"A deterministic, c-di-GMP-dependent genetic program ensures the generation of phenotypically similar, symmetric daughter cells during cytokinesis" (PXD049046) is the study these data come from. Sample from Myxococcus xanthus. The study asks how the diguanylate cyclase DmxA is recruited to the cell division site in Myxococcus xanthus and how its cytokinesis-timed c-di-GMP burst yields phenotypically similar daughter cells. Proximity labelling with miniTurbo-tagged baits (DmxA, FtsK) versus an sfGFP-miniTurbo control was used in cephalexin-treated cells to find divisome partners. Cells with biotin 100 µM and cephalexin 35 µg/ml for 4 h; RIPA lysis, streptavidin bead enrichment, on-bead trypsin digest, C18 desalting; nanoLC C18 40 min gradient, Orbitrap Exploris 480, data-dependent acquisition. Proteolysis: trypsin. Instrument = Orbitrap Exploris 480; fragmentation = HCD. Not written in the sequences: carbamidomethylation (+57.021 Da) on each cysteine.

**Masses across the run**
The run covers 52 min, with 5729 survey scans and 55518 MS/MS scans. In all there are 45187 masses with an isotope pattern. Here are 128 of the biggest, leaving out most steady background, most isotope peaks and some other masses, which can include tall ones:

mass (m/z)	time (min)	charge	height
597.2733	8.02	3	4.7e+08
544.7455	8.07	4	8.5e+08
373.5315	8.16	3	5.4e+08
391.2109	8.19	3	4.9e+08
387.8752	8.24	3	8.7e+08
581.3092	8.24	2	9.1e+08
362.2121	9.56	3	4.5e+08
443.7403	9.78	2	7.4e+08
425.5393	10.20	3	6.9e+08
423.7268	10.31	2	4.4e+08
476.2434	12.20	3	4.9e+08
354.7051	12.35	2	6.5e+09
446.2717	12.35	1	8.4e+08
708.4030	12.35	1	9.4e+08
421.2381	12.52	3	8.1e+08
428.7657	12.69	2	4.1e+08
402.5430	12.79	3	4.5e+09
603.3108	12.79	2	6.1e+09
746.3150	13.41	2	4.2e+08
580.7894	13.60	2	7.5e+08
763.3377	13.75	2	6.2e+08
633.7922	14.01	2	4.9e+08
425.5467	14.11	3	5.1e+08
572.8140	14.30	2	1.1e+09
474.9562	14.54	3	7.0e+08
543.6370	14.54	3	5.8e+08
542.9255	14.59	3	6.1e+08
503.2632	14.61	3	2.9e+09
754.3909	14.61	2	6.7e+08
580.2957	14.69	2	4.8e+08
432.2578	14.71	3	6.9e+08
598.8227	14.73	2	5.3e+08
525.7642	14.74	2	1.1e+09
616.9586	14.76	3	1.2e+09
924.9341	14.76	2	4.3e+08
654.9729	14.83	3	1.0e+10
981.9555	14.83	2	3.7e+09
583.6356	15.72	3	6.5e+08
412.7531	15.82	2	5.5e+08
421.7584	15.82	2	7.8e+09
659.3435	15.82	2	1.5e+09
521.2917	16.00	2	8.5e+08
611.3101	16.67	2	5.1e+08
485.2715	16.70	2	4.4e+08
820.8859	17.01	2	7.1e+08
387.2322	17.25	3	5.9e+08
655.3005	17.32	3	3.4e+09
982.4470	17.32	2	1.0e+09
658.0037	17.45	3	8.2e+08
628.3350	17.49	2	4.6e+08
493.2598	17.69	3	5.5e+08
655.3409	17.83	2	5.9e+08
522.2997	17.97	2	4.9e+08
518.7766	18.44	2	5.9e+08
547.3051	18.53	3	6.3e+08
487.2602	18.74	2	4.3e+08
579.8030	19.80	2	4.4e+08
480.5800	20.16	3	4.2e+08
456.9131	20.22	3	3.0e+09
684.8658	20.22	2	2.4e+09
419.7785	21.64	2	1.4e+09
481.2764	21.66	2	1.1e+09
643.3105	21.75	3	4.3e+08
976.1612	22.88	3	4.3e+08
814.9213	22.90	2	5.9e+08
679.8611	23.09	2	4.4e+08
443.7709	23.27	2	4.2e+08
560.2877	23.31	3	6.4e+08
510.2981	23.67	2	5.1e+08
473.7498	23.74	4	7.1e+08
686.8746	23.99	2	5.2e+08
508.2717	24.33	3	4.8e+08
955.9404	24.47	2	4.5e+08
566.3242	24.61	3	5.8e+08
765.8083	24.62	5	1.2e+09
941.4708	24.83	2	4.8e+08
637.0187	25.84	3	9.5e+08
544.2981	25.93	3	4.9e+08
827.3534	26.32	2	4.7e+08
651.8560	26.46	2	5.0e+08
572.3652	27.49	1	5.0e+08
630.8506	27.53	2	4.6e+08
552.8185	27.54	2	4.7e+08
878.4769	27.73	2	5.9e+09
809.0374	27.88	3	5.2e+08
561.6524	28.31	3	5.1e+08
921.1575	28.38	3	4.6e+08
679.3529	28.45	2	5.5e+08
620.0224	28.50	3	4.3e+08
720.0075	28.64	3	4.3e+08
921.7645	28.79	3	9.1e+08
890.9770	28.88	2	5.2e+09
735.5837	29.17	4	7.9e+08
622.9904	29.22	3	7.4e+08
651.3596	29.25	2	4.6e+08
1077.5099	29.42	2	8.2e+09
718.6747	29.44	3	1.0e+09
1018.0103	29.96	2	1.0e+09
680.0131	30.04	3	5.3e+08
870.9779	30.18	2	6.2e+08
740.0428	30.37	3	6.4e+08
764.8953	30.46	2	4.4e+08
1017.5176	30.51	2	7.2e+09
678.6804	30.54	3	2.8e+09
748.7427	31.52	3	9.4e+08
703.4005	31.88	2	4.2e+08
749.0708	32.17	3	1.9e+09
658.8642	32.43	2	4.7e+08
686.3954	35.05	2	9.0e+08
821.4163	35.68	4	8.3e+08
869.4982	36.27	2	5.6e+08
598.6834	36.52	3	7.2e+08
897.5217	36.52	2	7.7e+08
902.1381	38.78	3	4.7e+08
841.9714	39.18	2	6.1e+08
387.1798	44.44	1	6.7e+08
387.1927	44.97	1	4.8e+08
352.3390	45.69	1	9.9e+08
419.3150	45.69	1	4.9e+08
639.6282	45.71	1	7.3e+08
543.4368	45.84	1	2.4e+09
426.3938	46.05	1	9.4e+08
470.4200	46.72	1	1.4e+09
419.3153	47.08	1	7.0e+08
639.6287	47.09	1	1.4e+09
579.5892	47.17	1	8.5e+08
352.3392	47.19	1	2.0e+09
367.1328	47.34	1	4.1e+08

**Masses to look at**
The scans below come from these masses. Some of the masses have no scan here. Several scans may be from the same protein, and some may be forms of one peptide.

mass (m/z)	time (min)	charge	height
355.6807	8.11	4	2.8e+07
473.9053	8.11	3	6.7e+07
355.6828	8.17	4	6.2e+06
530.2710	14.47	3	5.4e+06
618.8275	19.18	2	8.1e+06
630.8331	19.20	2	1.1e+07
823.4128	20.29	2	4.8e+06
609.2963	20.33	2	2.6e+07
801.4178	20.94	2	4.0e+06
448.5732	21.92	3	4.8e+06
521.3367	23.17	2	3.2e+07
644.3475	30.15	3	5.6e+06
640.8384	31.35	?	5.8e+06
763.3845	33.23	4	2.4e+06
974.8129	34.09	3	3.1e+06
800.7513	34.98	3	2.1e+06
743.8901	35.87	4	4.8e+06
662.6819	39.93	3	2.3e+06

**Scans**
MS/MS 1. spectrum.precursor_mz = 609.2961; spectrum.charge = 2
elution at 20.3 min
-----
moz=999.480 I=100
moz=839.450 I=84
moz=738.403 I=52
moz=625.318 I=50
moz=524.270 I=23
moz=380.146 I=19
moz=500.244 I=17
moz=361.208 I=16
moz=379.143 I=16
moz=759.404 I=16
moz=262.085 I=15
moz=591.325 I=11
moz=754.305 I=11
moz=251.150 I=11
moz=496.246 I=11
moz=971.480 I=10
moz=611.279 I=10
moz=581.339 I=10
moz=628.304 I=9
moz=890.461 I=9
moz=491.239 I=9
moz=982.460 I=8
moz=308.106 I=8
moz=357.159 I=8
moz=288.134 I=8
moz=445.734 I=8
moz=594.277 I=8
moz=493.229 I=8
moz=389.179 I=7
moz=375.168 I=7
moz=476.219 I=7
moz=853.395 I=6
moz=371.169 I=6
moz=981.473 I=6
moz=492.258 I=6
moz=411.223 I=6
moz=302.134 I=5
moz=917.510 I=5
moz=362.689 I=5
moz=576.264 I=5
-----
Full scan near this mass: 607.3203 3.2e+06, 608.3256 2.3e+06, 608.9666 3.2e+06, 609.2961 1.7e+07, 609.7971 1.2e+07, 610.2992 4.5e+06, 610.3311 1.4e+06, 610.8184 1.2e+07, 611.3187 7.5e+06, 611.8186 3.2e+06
Candidate: AFCTLTYDVK
Conf.: confident
Other contenders: none
Annotated peaks: 999.480 [y8], 839.450 [y7], 738.403 [y6], 625.318 [y5], 524.270 [y4], 380.146 [TYD internal], 500.244 [y8++], 361.208 [y3], 379.143 [b3], 262.085 [CT internal], 491.239 [y8-H2O++], 982.460 [y8-NH3], 308.106 [FC internal], 357.159 [CTL-H2O internal], 493.229 [LTYD internal], 375.168 [CTL internal], 476.219 [CTLT internal], 981.473 [y8-H2O], 411.223 [y7-H2O++]

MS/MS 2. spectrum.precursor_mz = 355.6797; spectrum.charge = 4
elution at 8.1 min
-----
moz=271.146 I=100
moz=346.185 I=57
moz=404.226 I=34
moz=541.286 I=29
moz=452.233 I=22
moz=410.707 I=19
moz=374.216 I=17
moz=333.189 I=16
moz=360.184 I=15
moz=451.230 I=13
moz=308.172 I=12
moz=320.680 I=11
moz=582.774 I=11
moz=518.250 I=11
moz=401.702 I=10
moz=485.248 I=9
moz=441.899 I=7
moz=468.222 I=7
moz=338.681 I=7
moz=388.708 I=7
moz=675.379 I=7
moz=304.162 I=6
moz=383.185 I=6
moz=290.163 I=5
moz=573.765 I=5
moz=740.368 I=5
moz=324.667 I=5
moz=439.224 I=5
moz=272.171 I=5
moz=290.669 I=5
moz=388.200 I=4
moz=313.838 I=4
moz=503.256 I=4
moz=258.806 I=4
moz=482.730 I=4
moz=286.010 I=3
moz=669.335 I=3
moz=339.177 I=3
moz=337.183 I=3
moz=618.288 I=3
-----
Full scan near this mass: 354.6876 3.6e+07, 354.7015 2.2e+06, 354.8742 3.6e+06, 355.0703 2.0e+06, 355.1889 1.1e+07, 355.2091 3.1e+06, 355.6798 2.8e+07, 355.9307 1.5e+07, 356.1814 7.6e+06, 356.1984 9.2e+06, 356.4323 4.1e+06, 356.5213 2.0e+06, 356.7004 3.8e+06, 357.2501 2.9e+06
Candidate: LAAEASHAAHEQGK
Conf.: fairly confident
Other contenders: none
Annotated peaks: 582.774 [y11++], 518.250 [y10++], 573.765 [y11-H2O++], 740.368 [y7], 439.224 [y8++], 482.730 [y9++], 669.335 [y6], 618.288 [y12++]

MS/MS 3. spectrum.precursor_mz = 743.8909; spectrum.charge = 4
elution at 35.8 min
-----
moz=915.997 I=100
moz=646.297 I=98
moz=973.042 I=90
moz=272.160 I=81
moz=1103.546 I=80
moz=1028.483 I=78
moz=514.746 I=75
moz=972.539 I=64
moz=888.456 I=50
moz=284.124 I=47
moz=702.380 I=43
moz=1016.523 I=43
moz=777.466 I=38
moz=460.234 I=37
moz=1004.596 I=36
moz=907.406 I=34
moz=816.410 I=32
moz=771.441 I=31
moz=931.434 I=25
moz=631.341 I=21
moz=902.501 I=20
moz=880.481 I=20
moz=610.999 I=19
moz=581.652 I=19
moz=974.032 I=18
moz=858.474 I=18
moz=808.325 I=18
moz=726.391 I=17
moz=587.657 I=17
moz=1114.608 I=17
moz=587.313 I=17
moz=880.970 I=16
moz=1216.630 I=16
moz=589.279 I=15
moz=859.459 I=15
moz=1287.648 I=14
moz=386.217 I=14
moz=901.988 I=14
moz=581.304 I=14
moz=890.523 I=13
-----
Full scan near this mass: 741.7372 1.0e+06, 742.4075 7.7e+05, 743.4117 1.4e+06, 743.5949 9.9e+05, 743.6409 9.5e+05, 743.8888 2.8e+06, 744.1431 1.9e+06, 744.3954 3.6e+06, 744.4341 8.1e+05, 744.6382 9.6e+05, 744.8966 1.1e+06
Candidate: ISVVGADKHPLYHALTGAIPDAVGEGPMR isolated at M+1
Conf.: fairly confident
Other contenders: none
Annotated peaks: 915.997 [b18++], 646.297 [y6], 973.042 [b19++ 13C], 272.160 [LTG internal], 1028.483 [y10], 514.746 [y10++], 972.539 [b19++], 284.124 [PDA internal], 460.234 [y4], 816.410 [y8], 931.434 [y9], 880.481 [b17++], 610.999 [b18+++], 589.279 [y5]

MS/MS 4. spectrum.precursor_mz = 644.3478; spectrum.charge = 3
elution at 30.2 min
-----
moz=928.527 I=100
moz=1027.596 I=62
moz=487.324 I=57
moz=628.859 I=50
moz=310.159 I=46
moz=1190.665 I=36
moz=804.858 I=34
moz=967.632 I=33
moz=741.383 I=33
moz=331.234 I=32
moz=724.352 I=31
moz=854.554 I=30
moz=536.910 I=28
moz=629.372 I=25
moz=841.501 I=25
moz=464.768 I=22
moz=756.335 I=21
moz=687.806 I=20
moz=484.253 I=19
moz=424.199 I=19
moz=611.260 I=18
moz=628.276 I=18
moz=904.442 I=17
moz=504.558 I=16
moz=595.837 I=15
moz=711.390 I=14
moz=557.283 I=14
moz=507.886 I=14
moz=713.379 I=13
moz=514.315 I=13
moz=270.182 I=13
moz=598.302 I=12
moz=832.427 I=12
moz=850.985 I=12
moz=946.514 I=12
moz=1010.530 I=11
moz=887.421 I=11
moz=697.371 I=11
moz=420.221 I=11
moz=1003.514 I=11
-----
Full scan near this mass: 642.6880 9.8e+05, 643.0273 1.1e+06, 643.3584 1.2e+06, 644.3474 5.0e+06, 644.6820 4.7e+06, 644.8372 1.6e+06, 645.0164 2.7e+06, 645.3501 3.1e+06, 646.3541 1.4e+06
Candidate: VGLEDNIYVSK(+226.08)GVLAK
Conf.: tentative
Other contenders: none
Annotated peaks: 928.527 [y7], 1027.596 [y8], 487.324 [y5], 1190.665 [y9], 741.383 [b7], 331.234 [y3], 724.352 [b7-NH3], 841.501 [y6], 464.768 [y7++], 611.260 [b6-NH3], 904.442 [b8], 595.837 [y9++], 270.182 [b3], 598.302 [VSK(+226.08)G internal], 887.421 [b8-NH3], 1003.514 [b9]

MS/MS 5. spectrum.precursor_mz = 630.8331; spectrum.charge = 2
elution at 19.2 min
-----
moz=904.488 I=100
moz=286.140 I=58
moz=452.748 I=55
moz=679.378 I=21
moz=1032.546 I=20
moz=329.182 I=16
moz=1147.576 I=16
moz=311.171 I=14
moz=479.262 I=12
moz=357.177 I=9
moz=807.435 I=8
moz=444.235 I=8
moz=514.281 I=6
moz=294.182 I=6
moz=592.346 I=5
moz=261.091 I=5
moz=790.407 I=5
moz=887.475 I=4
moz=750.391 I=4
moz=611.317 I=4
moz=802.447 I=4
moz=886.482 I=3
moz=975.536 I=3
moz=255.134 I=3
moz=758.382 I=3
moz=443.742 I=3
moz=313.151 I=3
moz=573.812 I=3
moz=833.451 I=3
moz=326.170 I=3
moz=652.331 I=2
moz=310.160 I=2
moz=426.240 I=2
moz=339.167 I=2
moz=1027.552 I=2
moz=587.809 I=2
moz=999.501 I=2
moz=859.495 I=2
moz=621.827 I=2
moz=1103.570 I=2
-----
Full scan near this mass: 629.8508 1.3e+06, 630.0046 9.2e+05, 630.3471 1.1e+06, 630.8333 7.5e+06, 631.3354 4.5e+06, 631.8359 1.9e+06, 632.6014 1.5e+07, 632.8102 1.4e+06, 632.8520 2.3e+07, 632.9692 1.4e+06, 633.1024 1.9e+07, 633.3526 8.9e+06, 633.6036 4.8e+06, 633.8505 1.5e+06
Candidate: IDGAPQSLGQFK
Conf.: confident
Other contenders: none
Annotated peaks: 904.488 [y8], 286.140 [b3], 452.748 [y8++], 679.378 [y6], 1032.546 [y10], 329.182 [a4], 1147.576 [y11], 479.262 [y4], 357.177 [b4], 807.435 [y7], 444.235 [y8-NH3++], 294.182 [y2], 592.346 [y5], 790.407 [y7-NH3], 611.317 [PQSLGQ internal], 886.482 [y8-H2O], 443.742 [y8-H2O++], 313.151 [PQS internal], 339.167 [b4-H2O], 621.827 [parent-H2O++]

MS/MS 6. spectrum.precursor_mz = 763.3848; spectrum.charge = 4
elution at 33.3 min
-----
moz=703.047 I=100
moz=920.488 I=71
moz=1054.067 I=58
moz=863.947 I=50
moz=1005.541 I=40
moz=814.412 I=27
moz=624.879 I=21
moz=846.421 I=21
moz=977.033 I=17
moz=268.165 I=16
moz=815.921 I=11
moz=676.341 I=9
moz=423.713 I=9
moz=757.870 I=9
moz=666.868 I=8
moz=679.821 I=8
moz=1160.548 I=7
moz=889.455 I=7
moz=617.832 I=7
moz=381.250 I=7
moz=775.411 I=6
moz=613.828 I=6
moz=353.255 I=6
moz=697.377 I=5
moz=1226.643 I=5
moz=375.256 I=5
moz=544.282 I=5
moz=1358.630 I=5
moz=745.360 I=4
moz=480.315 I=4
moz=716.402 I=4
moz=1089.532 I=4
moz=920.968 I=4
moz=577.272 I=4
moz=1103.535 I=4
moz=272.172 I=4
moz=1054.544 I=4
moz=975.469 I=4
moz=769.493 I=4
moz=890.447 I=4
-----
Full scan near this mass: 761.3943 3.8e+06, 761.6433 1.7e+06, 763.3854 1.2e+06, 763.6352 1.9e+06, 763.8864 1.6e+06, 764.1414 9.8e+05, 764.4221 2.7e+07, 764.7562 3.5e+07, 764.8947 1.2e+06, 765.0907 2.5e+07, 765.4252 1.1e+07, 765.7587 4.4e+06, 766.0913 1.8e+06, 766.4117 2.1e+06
Candidate: KRAEGFEVLGFPANNFLGQEPGSESEIK
Conf.: fairly confident
Other contenders: none
Annotated peaks: 846.421 [y8], 815.921 [b15++], 423.713 [y8++], 1160.548 [y11], 889.455 [b16++], 617.832 [b11++], 544.282 [b15+++], 1103.535 [y10], 975.469 [y9]

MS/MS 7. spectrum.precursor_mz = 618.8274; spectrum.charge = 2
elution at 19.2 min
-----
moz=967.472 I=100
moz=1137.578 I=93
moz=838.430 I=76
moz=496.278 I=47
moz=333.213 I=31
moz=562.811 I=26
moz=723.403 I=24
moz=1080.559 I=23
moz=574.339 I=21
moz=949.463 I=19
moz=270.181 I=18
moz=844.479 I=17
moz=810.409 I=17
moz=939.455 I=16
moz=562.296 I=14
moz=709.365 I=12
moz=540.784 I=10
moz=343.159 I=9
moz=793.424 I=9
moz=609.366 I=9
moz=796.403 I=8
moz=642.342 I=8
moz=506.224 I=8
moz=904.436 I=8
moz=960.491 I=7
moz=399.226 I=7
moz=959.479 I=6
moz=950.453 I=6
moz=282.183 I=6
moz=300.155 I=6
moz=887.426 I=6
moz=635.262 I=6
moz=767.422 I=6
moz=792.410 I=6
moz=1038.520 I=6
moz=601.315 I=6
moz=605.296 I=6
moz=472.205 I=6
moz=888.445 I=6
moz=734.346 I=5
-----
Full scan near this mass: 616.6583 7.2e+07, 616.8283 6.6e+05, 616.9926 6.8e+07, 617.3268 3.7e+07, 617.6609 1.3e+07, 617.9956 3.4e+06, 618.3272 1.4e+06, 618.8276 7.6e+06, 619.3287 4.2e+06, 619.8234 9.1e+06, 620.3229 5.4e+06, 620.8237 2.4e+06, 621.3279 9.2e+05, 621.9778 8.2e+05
Candidate: VGLEDNIYVSK
Conf.: confident
Other contenders: none
Annotated peaks: 967.472 [y8], 1137.578 [y10], 838.430 [y7], 496.278 [y4], 333.213 [y3], 723.403 [y6], 1080.559 [y9], 949.463 [y8-H2O], 270.181 [b3], 540.784 [y9++], 343.159 [DNI internal], 609.366 [y5], 506.224 [DNIY internal], 904.436 [b8], 399.226 [b4], 950.453 [y8-NH3], 300.155 [GLE internal], 472.205 [LEDN internal]

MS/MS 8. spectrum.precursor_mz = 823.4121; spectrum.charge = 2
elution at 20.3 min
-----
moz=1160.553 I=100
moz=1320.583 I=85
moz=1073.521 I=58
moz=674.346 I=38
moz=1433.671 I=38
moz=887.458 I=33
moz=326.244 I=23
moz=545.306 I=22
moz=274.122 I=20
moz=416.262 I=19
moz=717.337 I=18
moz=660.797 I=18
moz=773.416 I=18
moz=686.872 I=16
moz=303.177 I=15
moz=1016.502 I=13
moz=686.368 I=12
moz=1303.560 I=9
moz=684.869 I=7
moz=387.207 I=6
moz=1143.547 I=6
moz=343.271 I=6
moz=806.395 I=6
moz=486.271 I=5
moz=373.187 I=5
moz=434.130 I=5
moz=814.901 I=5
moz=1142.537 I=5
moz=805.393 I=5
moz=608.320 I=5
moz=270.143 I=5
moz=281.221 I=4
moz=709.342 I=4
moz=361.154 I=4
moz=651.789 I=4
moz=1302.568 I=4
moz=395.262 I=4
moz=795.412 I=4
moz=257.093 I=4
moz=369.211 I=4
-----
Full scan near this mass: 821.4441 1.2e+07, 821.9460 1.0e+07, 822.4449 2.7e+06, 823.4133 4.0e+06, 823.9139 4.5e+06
Candidate: VLLCSGENVEELQR
Conf.: confident
Other contenders: none
Annotated peaks: 1160.553 [y10], 1320.583 [y11], 1073.521 [y9], 674.346 [y5], 1433.671 [y12], 887.458 [y7], 326.244 [b3], 545.306 [y4], 274.122 [LC internal], 416.262 [y3], 717.337 [y12++], 660.797 [y11++], 773.416 [y6], 303.177 [y2], 1016.502 [y8], 1303.560 [y11-NH3], 387.207 [LLC internal], 1143.547 [y10-H2O 13C], 486.271 [b4], 434.130 [CSGE internal], 814.901 [parent-NH3++], 1142.537 [y10-H2O], 361.154 [LCS internal], 651.789 [y11-H2O++], 1302.568 [y11-H2O]

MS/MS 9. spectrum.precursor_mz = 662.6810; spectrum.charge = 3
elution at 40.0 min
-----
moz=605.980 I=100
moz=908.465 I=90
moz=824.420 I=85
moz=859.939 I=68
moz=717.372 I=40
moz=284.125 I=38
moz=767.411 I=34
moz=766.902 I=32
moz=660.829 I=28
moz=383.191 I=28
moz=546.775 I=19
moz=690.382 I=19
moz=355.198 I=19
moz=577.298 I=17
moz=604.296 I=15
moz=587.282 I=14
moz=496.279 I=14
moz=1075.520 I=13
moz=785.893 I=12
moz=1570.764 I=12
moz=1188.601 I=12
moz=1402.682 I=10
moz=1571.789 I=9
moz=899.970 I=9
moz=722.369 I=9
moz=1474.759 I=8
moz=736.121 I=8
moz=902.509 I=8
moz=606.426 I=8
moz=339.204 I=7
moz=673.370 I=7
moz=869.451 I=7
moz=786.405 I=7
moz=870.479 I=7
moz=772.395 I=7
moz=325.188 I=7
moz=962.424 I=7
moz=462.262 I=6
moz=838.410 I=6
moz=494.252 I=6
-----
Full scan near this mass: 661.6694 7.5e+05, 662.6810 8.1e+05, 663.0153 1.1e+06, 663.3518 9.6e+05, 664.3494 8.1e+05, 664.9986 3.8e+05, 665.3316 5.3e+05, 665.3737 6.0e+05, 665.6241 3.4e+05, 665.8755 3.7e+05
Candidate: AVPADVLIDAFRDELDAR
Conf.: fairly confident
Other contenders: none
Annotated peaks: 605.980 [y16+++], 908.465 [y16++], 824.420 [y14++], 859.939 [y15++], 717.372 [y12++], 284.125 [PAD internal], 766.902 [y13++], 660.829 [y11++], 383.191 [VPAD internal], 546.775 [y9++], 496.279 [PADVL internal], 1075.520 [y9-NH3], 339.204 [b4]

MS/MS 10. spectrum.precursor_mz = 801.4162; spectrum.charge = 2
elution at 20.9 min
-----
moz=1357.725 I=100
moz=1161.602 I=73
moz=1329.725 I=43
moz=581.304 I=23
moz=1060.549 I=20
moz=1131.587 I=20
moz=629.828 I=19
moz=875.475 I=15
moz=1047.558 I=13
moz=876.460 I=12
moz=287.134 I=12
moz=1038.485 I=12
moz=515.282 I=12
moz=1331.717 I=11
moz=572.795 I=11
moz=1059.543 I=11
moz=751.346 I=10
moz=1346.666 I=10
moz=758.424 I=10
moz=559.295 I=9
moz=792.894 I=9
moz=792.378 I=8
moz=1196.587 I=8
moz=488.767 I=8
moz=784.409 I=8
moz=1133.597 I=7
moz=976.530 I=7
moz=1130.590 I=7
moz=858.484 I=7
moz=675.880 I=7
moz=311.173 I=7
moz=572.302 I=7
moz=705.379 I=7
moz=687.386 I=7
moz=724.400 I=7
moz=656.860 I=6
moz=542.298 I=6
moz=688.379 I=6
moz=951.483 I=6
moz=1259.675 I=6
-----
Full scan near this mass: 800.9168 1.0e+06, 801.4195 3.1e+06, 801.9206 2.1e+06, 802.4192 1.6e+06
Candidate: SRLQGYGITANPVPE
Conf.: confident
Other contenders: none
Annotated peaks: 1357.725 [b13], 1161.602 [b11], 1329.725 [a13], 581.304 [b11++], 1060.549 [y10], 629.828 [b12++], 875.475 [b8], 1047.558 [b10], 287.134 [TAN internal], 515.282 [b10-H2O++], 572.795 [b11-NH3++], 792.894 [parent-NH3++], 488.767 [b9++], 976.530 [b9], 311.173 [NPV internal], 572.302 [b11-H2O++], 705.379 [b6], 542.298 [b5]

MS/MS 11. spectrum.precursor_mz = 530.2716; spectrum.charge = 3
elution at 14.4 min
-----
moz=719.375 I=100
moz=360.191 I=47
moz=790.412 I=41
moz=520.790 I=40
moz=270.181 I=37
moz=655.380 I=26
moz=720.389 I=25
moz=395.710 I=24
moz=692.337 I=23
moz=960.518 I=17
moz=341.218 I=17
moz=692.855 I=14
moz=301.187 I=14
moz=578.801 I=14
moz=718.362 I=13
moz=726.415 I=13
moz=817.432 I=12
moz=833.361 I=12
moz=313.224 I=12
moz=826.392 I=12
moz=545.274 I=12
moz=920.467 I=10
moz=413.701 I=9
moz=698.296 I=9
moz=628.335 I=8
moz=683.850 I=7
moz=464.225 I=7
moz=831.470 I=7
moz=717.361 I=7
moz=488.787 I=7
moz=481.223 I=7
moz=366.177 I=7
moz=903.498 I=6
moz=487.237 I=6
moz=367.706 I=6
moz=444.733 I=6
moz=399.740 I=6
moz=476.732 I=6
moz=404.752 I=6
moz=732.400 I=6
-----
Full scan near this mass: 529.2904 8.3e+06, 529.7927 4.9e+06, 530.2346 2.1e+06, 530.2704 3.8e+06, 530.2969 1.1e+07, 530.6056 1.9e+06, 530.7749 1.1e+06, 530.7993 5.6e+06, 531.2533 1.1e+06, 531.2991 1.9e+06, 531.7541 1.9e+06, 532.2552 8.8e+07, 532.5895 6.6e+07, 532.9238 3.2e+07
Candidate: GFEVHVADTADKATK
Conf.: fairly confident
Other contenders: none
Annotated peaks: 692.855 [y13++], 301.187 [y3-H2O], 578.801 [y11++], 920.467 [y9], 628.335 [y12++], 683.850 [y13-H2O++], 367.706 [y7++]
Another precursor seems to contribute: VGIAPM(+15.99)GAVTK [z=2] - 270.181 [b3], 341.218 [b4], 719.375 [y7], 790.412 [y8], 903.498 [y9], 960.518 [y10]

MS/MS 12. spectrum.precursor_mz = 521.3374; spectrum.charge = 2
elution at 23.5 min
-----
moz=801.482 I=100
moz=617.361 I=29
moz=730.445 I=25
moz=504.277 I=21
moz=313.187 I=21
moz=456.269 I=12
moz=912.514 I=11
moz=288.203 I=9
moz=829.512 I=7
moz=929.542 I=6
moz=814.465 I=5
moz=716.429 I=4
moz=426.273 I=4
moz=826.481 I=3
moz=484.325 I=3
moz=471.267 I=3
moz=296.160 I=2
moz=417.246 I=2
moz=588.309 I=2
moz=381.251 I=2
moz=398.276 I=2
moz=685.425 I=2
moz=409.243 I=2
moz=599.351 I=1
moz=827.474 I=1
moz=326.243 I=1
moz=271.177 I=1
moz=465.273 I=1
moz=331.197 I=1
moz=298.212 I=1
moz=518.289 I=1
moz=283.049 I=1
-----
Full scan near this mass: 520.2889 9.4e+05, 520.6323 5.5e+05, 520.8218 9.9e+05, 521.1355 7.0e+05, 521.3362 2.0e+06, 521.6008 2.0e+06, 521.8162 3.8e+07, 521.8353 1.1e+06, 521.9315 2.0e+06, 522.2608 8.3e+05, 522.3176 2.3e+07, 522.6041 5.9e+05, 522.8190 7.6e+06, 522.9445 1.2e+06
Candidate: VLLVVNVASK
Conf.: fairly confident
Other contenders: none
Annotated peaks: 617.361 [y6], 829.512 [y8], 716.429 [y7], 599.351 [y6-H2O], 326.243 [b3], 518.289 [y5]
Another precursor seems to contribute: LQALISEIR [z=2] - 288.203 [y2], 313.187 [b3], 417.246 [y3], 426.273 [b4], 504.277 [y4], 730.445 [y6], 801.482 [y7], 929.542 [y8]

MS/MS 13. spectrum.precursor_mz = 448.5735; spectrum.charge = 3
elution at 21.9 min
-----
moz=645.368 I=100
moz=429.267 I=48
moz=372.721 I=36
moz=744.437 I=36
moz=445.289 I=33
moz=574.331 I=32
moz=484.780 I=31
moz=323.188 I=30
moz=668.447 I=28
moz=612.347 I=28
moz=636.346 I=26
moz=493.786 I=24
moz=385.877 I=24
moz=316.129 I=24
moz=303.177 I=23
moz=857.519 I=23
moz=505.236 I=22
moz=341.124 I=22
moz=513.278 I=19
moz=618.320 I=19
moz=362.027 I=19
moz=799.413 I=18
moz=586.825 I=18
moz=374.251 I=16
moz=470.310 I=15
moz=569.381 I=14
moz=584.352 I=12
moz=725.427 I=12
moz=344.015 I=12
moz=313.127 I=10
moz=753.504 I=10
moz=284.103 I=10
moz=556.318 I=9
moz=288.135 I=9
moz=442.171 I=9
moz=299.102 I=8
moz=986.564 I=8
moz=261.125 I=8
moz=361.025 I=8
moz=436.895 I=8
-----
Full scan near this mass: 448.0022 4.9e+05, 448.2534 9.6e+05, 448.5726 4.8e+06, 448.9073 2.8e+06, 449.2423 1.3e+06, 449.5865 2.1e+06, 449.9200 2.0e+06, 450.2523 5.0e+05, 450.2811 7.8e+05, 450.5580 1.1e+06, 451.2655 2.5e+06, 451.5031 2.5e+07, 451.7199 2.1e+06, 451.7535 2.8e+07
Candidate: GNWELVAEAAKR
Conf.: confident
Other contenders: none
Annotated peaks: 645.368 [y6], 429.267 [y8++], 372.721 [y7++], 744.437 [y7], 445.289 [y4], 574.331 [y5], 484.780 [y9-H2O++], 323.188 [y6++], 493.786 [y9++], 316.129 [WE internal], 857.519 [y8], 341.124 [b3-NH3], 586.825 [y10++], 374.251 [y3], 556.318 [y5-H2O], 288.135 [WE-CO internal], 986.564 [y9]
Another precursor seems to contribute: RGEIGVILSDQR [z=3] - 303.177 [y2], 505.236 [y4], 513.278 [b5], 612.347 [b6], 618.320 [y5], 725.427 [b7]

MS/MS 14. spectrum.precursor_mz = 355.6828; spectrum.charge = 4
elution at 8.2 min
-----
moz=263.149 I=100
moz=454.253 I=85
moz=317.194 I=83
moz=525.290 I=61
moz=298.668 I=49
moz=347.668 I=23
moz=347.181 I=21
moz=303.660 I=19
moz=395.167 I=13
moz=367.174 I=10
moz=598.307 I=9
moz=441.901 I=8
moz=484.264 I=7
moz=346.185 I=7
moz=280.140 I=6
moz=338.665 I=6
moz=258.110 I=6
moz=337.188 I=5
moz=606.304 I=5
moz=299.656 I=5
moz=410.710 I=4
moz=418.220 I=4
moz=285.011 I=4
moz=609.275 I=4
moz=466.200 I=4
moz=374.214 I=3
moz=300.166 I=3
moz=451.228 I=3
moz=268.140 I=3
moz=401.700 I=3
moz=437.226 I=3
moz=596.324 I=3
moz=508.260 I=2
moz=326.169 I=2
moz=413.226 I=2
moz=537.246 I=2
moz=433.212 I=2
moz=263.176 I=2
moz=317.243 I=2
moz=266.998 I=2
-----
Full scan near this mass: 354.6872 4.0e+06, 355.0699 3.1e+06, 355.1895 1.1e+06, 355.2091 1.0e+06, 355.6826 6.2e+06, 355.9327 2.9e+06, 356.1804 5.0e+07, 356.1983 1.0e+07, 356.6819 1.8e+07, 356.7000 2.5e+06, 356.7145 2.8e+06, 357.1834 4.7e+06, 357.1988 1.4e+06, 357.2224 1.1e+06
Candidate: AHGREPATPEQAR
Conf.: fairly confident
Other contenders: none
Annotated peaks: 303.660 [y11++++], 606.304 [y11++], 410.710 [b8++], 374.214 [y3], 401.700 [b8-H2O++]

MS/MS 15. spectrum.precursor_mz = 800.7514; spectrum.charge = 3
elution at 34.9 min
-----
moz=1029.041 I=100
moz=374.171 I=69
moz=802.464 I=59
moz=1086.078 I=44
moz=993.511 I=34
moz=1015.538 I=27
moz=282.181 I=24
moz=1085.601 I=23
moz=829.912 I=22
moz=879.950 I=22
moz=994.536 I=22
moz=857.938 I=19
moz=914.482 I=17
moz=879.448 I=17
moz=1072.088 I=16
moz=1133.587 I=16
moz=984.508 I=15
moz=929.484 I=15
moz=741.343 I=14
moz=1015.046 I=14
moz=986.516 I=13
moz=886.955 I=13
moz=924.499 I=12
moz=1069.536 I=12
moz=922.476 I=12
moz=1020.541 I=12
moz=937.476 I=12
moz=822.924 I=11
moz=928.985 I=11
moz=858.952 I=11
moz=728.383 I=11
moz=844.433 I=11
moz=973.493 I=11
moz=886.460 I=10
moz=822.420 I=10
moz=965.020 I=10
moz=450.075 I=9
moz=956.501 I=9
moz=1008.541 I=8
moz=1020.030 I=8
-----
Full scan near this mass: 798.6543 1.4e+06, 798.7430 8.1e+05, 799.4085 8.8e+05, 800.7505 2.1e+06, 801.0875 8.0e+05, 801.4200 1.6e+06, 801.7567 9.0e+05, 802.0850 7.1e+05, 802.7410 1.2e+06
Candidate: ISVVGADK(+226.08)HPLYHALTGAIPD
Conf.: tentative
Other contenders: none
Annotated peaks: 1029.041 [b18++], 993.511 [b17++], 282.181 [b3-H2O], 879.950 [y14++], 857.938 [b14++], 914.482 [b15++], 1133.587 [b9], 984.508 [b17-H2O++], 1020.541 [b18-NH3++], 937.476 [y15++], 822.924 [b13++ 13C], 822.420 [b13++], 965.020 [b16++], 956.501 [b16-NH3++], 1020.030 [b18-H2O++]

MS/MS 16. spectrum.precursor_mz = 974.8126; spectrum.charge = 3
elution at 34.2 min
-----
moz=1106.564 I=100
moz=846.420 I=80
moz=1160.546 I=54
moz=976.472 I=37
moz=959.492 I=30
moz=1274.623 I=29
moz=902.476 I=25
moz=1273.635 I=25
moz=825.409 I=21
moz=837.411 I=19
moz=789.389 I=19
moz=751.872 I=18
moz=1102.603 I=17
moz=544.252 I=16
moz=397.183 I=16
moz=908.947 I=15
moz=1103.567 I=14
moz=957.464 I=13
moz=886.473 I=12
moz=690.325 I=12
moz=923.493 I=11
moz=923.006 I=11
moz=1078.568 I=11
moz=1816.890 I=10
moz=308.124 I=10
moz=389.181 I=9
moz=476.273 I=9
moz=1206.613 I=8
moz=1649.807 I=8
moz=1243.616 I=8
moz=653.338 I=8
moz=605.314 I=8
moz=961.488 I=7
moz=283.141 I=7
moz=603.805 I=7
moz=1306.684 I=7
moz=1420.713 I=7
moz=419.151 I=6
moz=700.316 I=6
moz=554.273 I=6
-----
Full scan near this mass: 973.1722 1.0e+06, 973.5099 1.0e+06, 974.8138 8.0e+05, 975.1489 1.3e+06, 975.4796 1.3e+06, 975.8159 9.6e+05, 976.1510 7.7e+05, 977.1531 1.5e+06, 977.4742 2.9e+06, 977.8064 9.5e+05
Relative to scan 6, the neutral mass is about 128.09 Da lighter. The peaks in common include that scan's y8 and y11. Moved by the same mass, divided by the ion's charge: that scan's b15++ to 751.872 (b14++ here), b16++ to 825.409 (b15++ here).
Candidate: RAEGFEVLGFPANNFLGQEPGSESEIK
Conf.: fairly confident
Other contenders: none
Annotated peaks: 1106.564 [b10], 846.420 [y8], 1160.546 [y11], 959.492 [b9], 1274.623 [y24-H2O++], 902.476 [b8], 1273.635 [y12], 825.409 [b15++], 789.389 [b7], 751.872 [b14++], 544.252 [b5-NH3], 397.183 [b4-NH3], 908.947 [y17++], 957.464 [y9-H2O], 690.325 [b6], 1078.568 [a10], 1816.890 [y17], 476.273 [y4], 1649.807 [b15], 605.314 [y5], 283.141 [PAN internal], 1420.713 [y13]

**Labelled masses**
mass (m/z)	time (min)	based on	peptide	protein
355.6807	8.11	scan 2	LAAEASHAAHEQGK	DSBA-like thioredoxin domain protein (Q1D7G6)
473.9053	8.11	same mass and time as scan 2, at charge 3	LAAEASHAAHEQGK	DSBA-like thioredoxin domain protein (Q1D7G6)
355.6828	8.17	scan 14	AHGREPATPEQAR	3-keto-5-aminohexanoate cleavage protein (A0A4Y6CI68)
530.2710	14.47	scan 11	GFEVHVADTADKATK	frzZ
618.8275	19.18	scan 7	VGLEDNIYVSK	3-keto-5-aminohexanoate cleavage protein (A0A4Y6CI68)
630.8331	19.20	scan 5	IDGAPQSLGQFK	Glutathione peroxidase (A0A4Y6CJ82)
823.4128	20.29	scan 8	VLLCSGENVEELQR	frzZ
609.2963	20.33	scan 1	AFCTLTYDVK	Glutathione peroxidase (A0A4Y6CJ82)
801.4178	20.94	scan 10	SRLQGYGITANPVPE	Glutathione peroxidase (A0A4Y6CJ82)
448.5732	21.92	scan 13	GNWELVAEAAKR	3-keto-5-aminohexanoate cleavage protein (A0A4Y6CI68)
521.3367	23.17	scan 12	VLLVVNVASK	Glutathione peroxidase (A0A4Y6CJ82)
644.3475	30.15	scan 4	VGLEDNIYVSK(+226.08)GVLAK (only a guess)	3-keto-5-aminohexanoate cleavage protein (A0A4Y6CI68), if the peptide is right
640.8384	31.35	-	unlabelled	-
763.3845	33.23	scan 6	KRAEGFEVLGFPANNFLGQEPGSESEIK	Glutathione peroxidase (A0A4Y6CJ82)
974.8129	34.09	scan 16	RAEGFEVLGFPANNFLGQEPGSESEIK	Glutathione peroxidase (A0A4Y6CJ82)
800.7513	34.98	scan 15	ISVVGADK(+226.08)HPLYHALTGAIPD (only a guess)	Glutathione peroxidase (A0A4Y6CJ82), if the peptide is right
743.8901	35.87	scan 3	ISVVGADKHPLYHALTGAIPDAVGEGPMR isolated at M+1	Glutathione peroxidase (A0A4Y6CJ82)
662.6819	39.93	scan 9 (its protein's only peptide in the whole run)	AVPADVLIDAFRDELDAR	G domain-containing protein (A0AAE6G693) (rests on one peptide)

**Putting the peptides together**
- Scans 1, 3, 5, 6, 10, 12 and 16: 7 peptides of Glutathione peroxidase (BHS09_35605, A0A4Y6CJ82). These scans cover residues 13-24, 27-36, 53-90 and 97-140 of its 183 residues. Scan 15 may belong here too.
- Scans 7, 13 and 14: 3 peptides of 3-keto-5-aminohexanoate cleavage protein (HNV28_02845, A0A4Y6CI68). These scans cover residues 227-237, 243-254 and 257-269 of its 275 residues. Scan 4 may belong here too.
- Scans 8 and 11: 2 peptides of Chemotactic response regulator (frzZ, Q50869). These scans cover residues 191-205 and 246-259 of its 290 residues.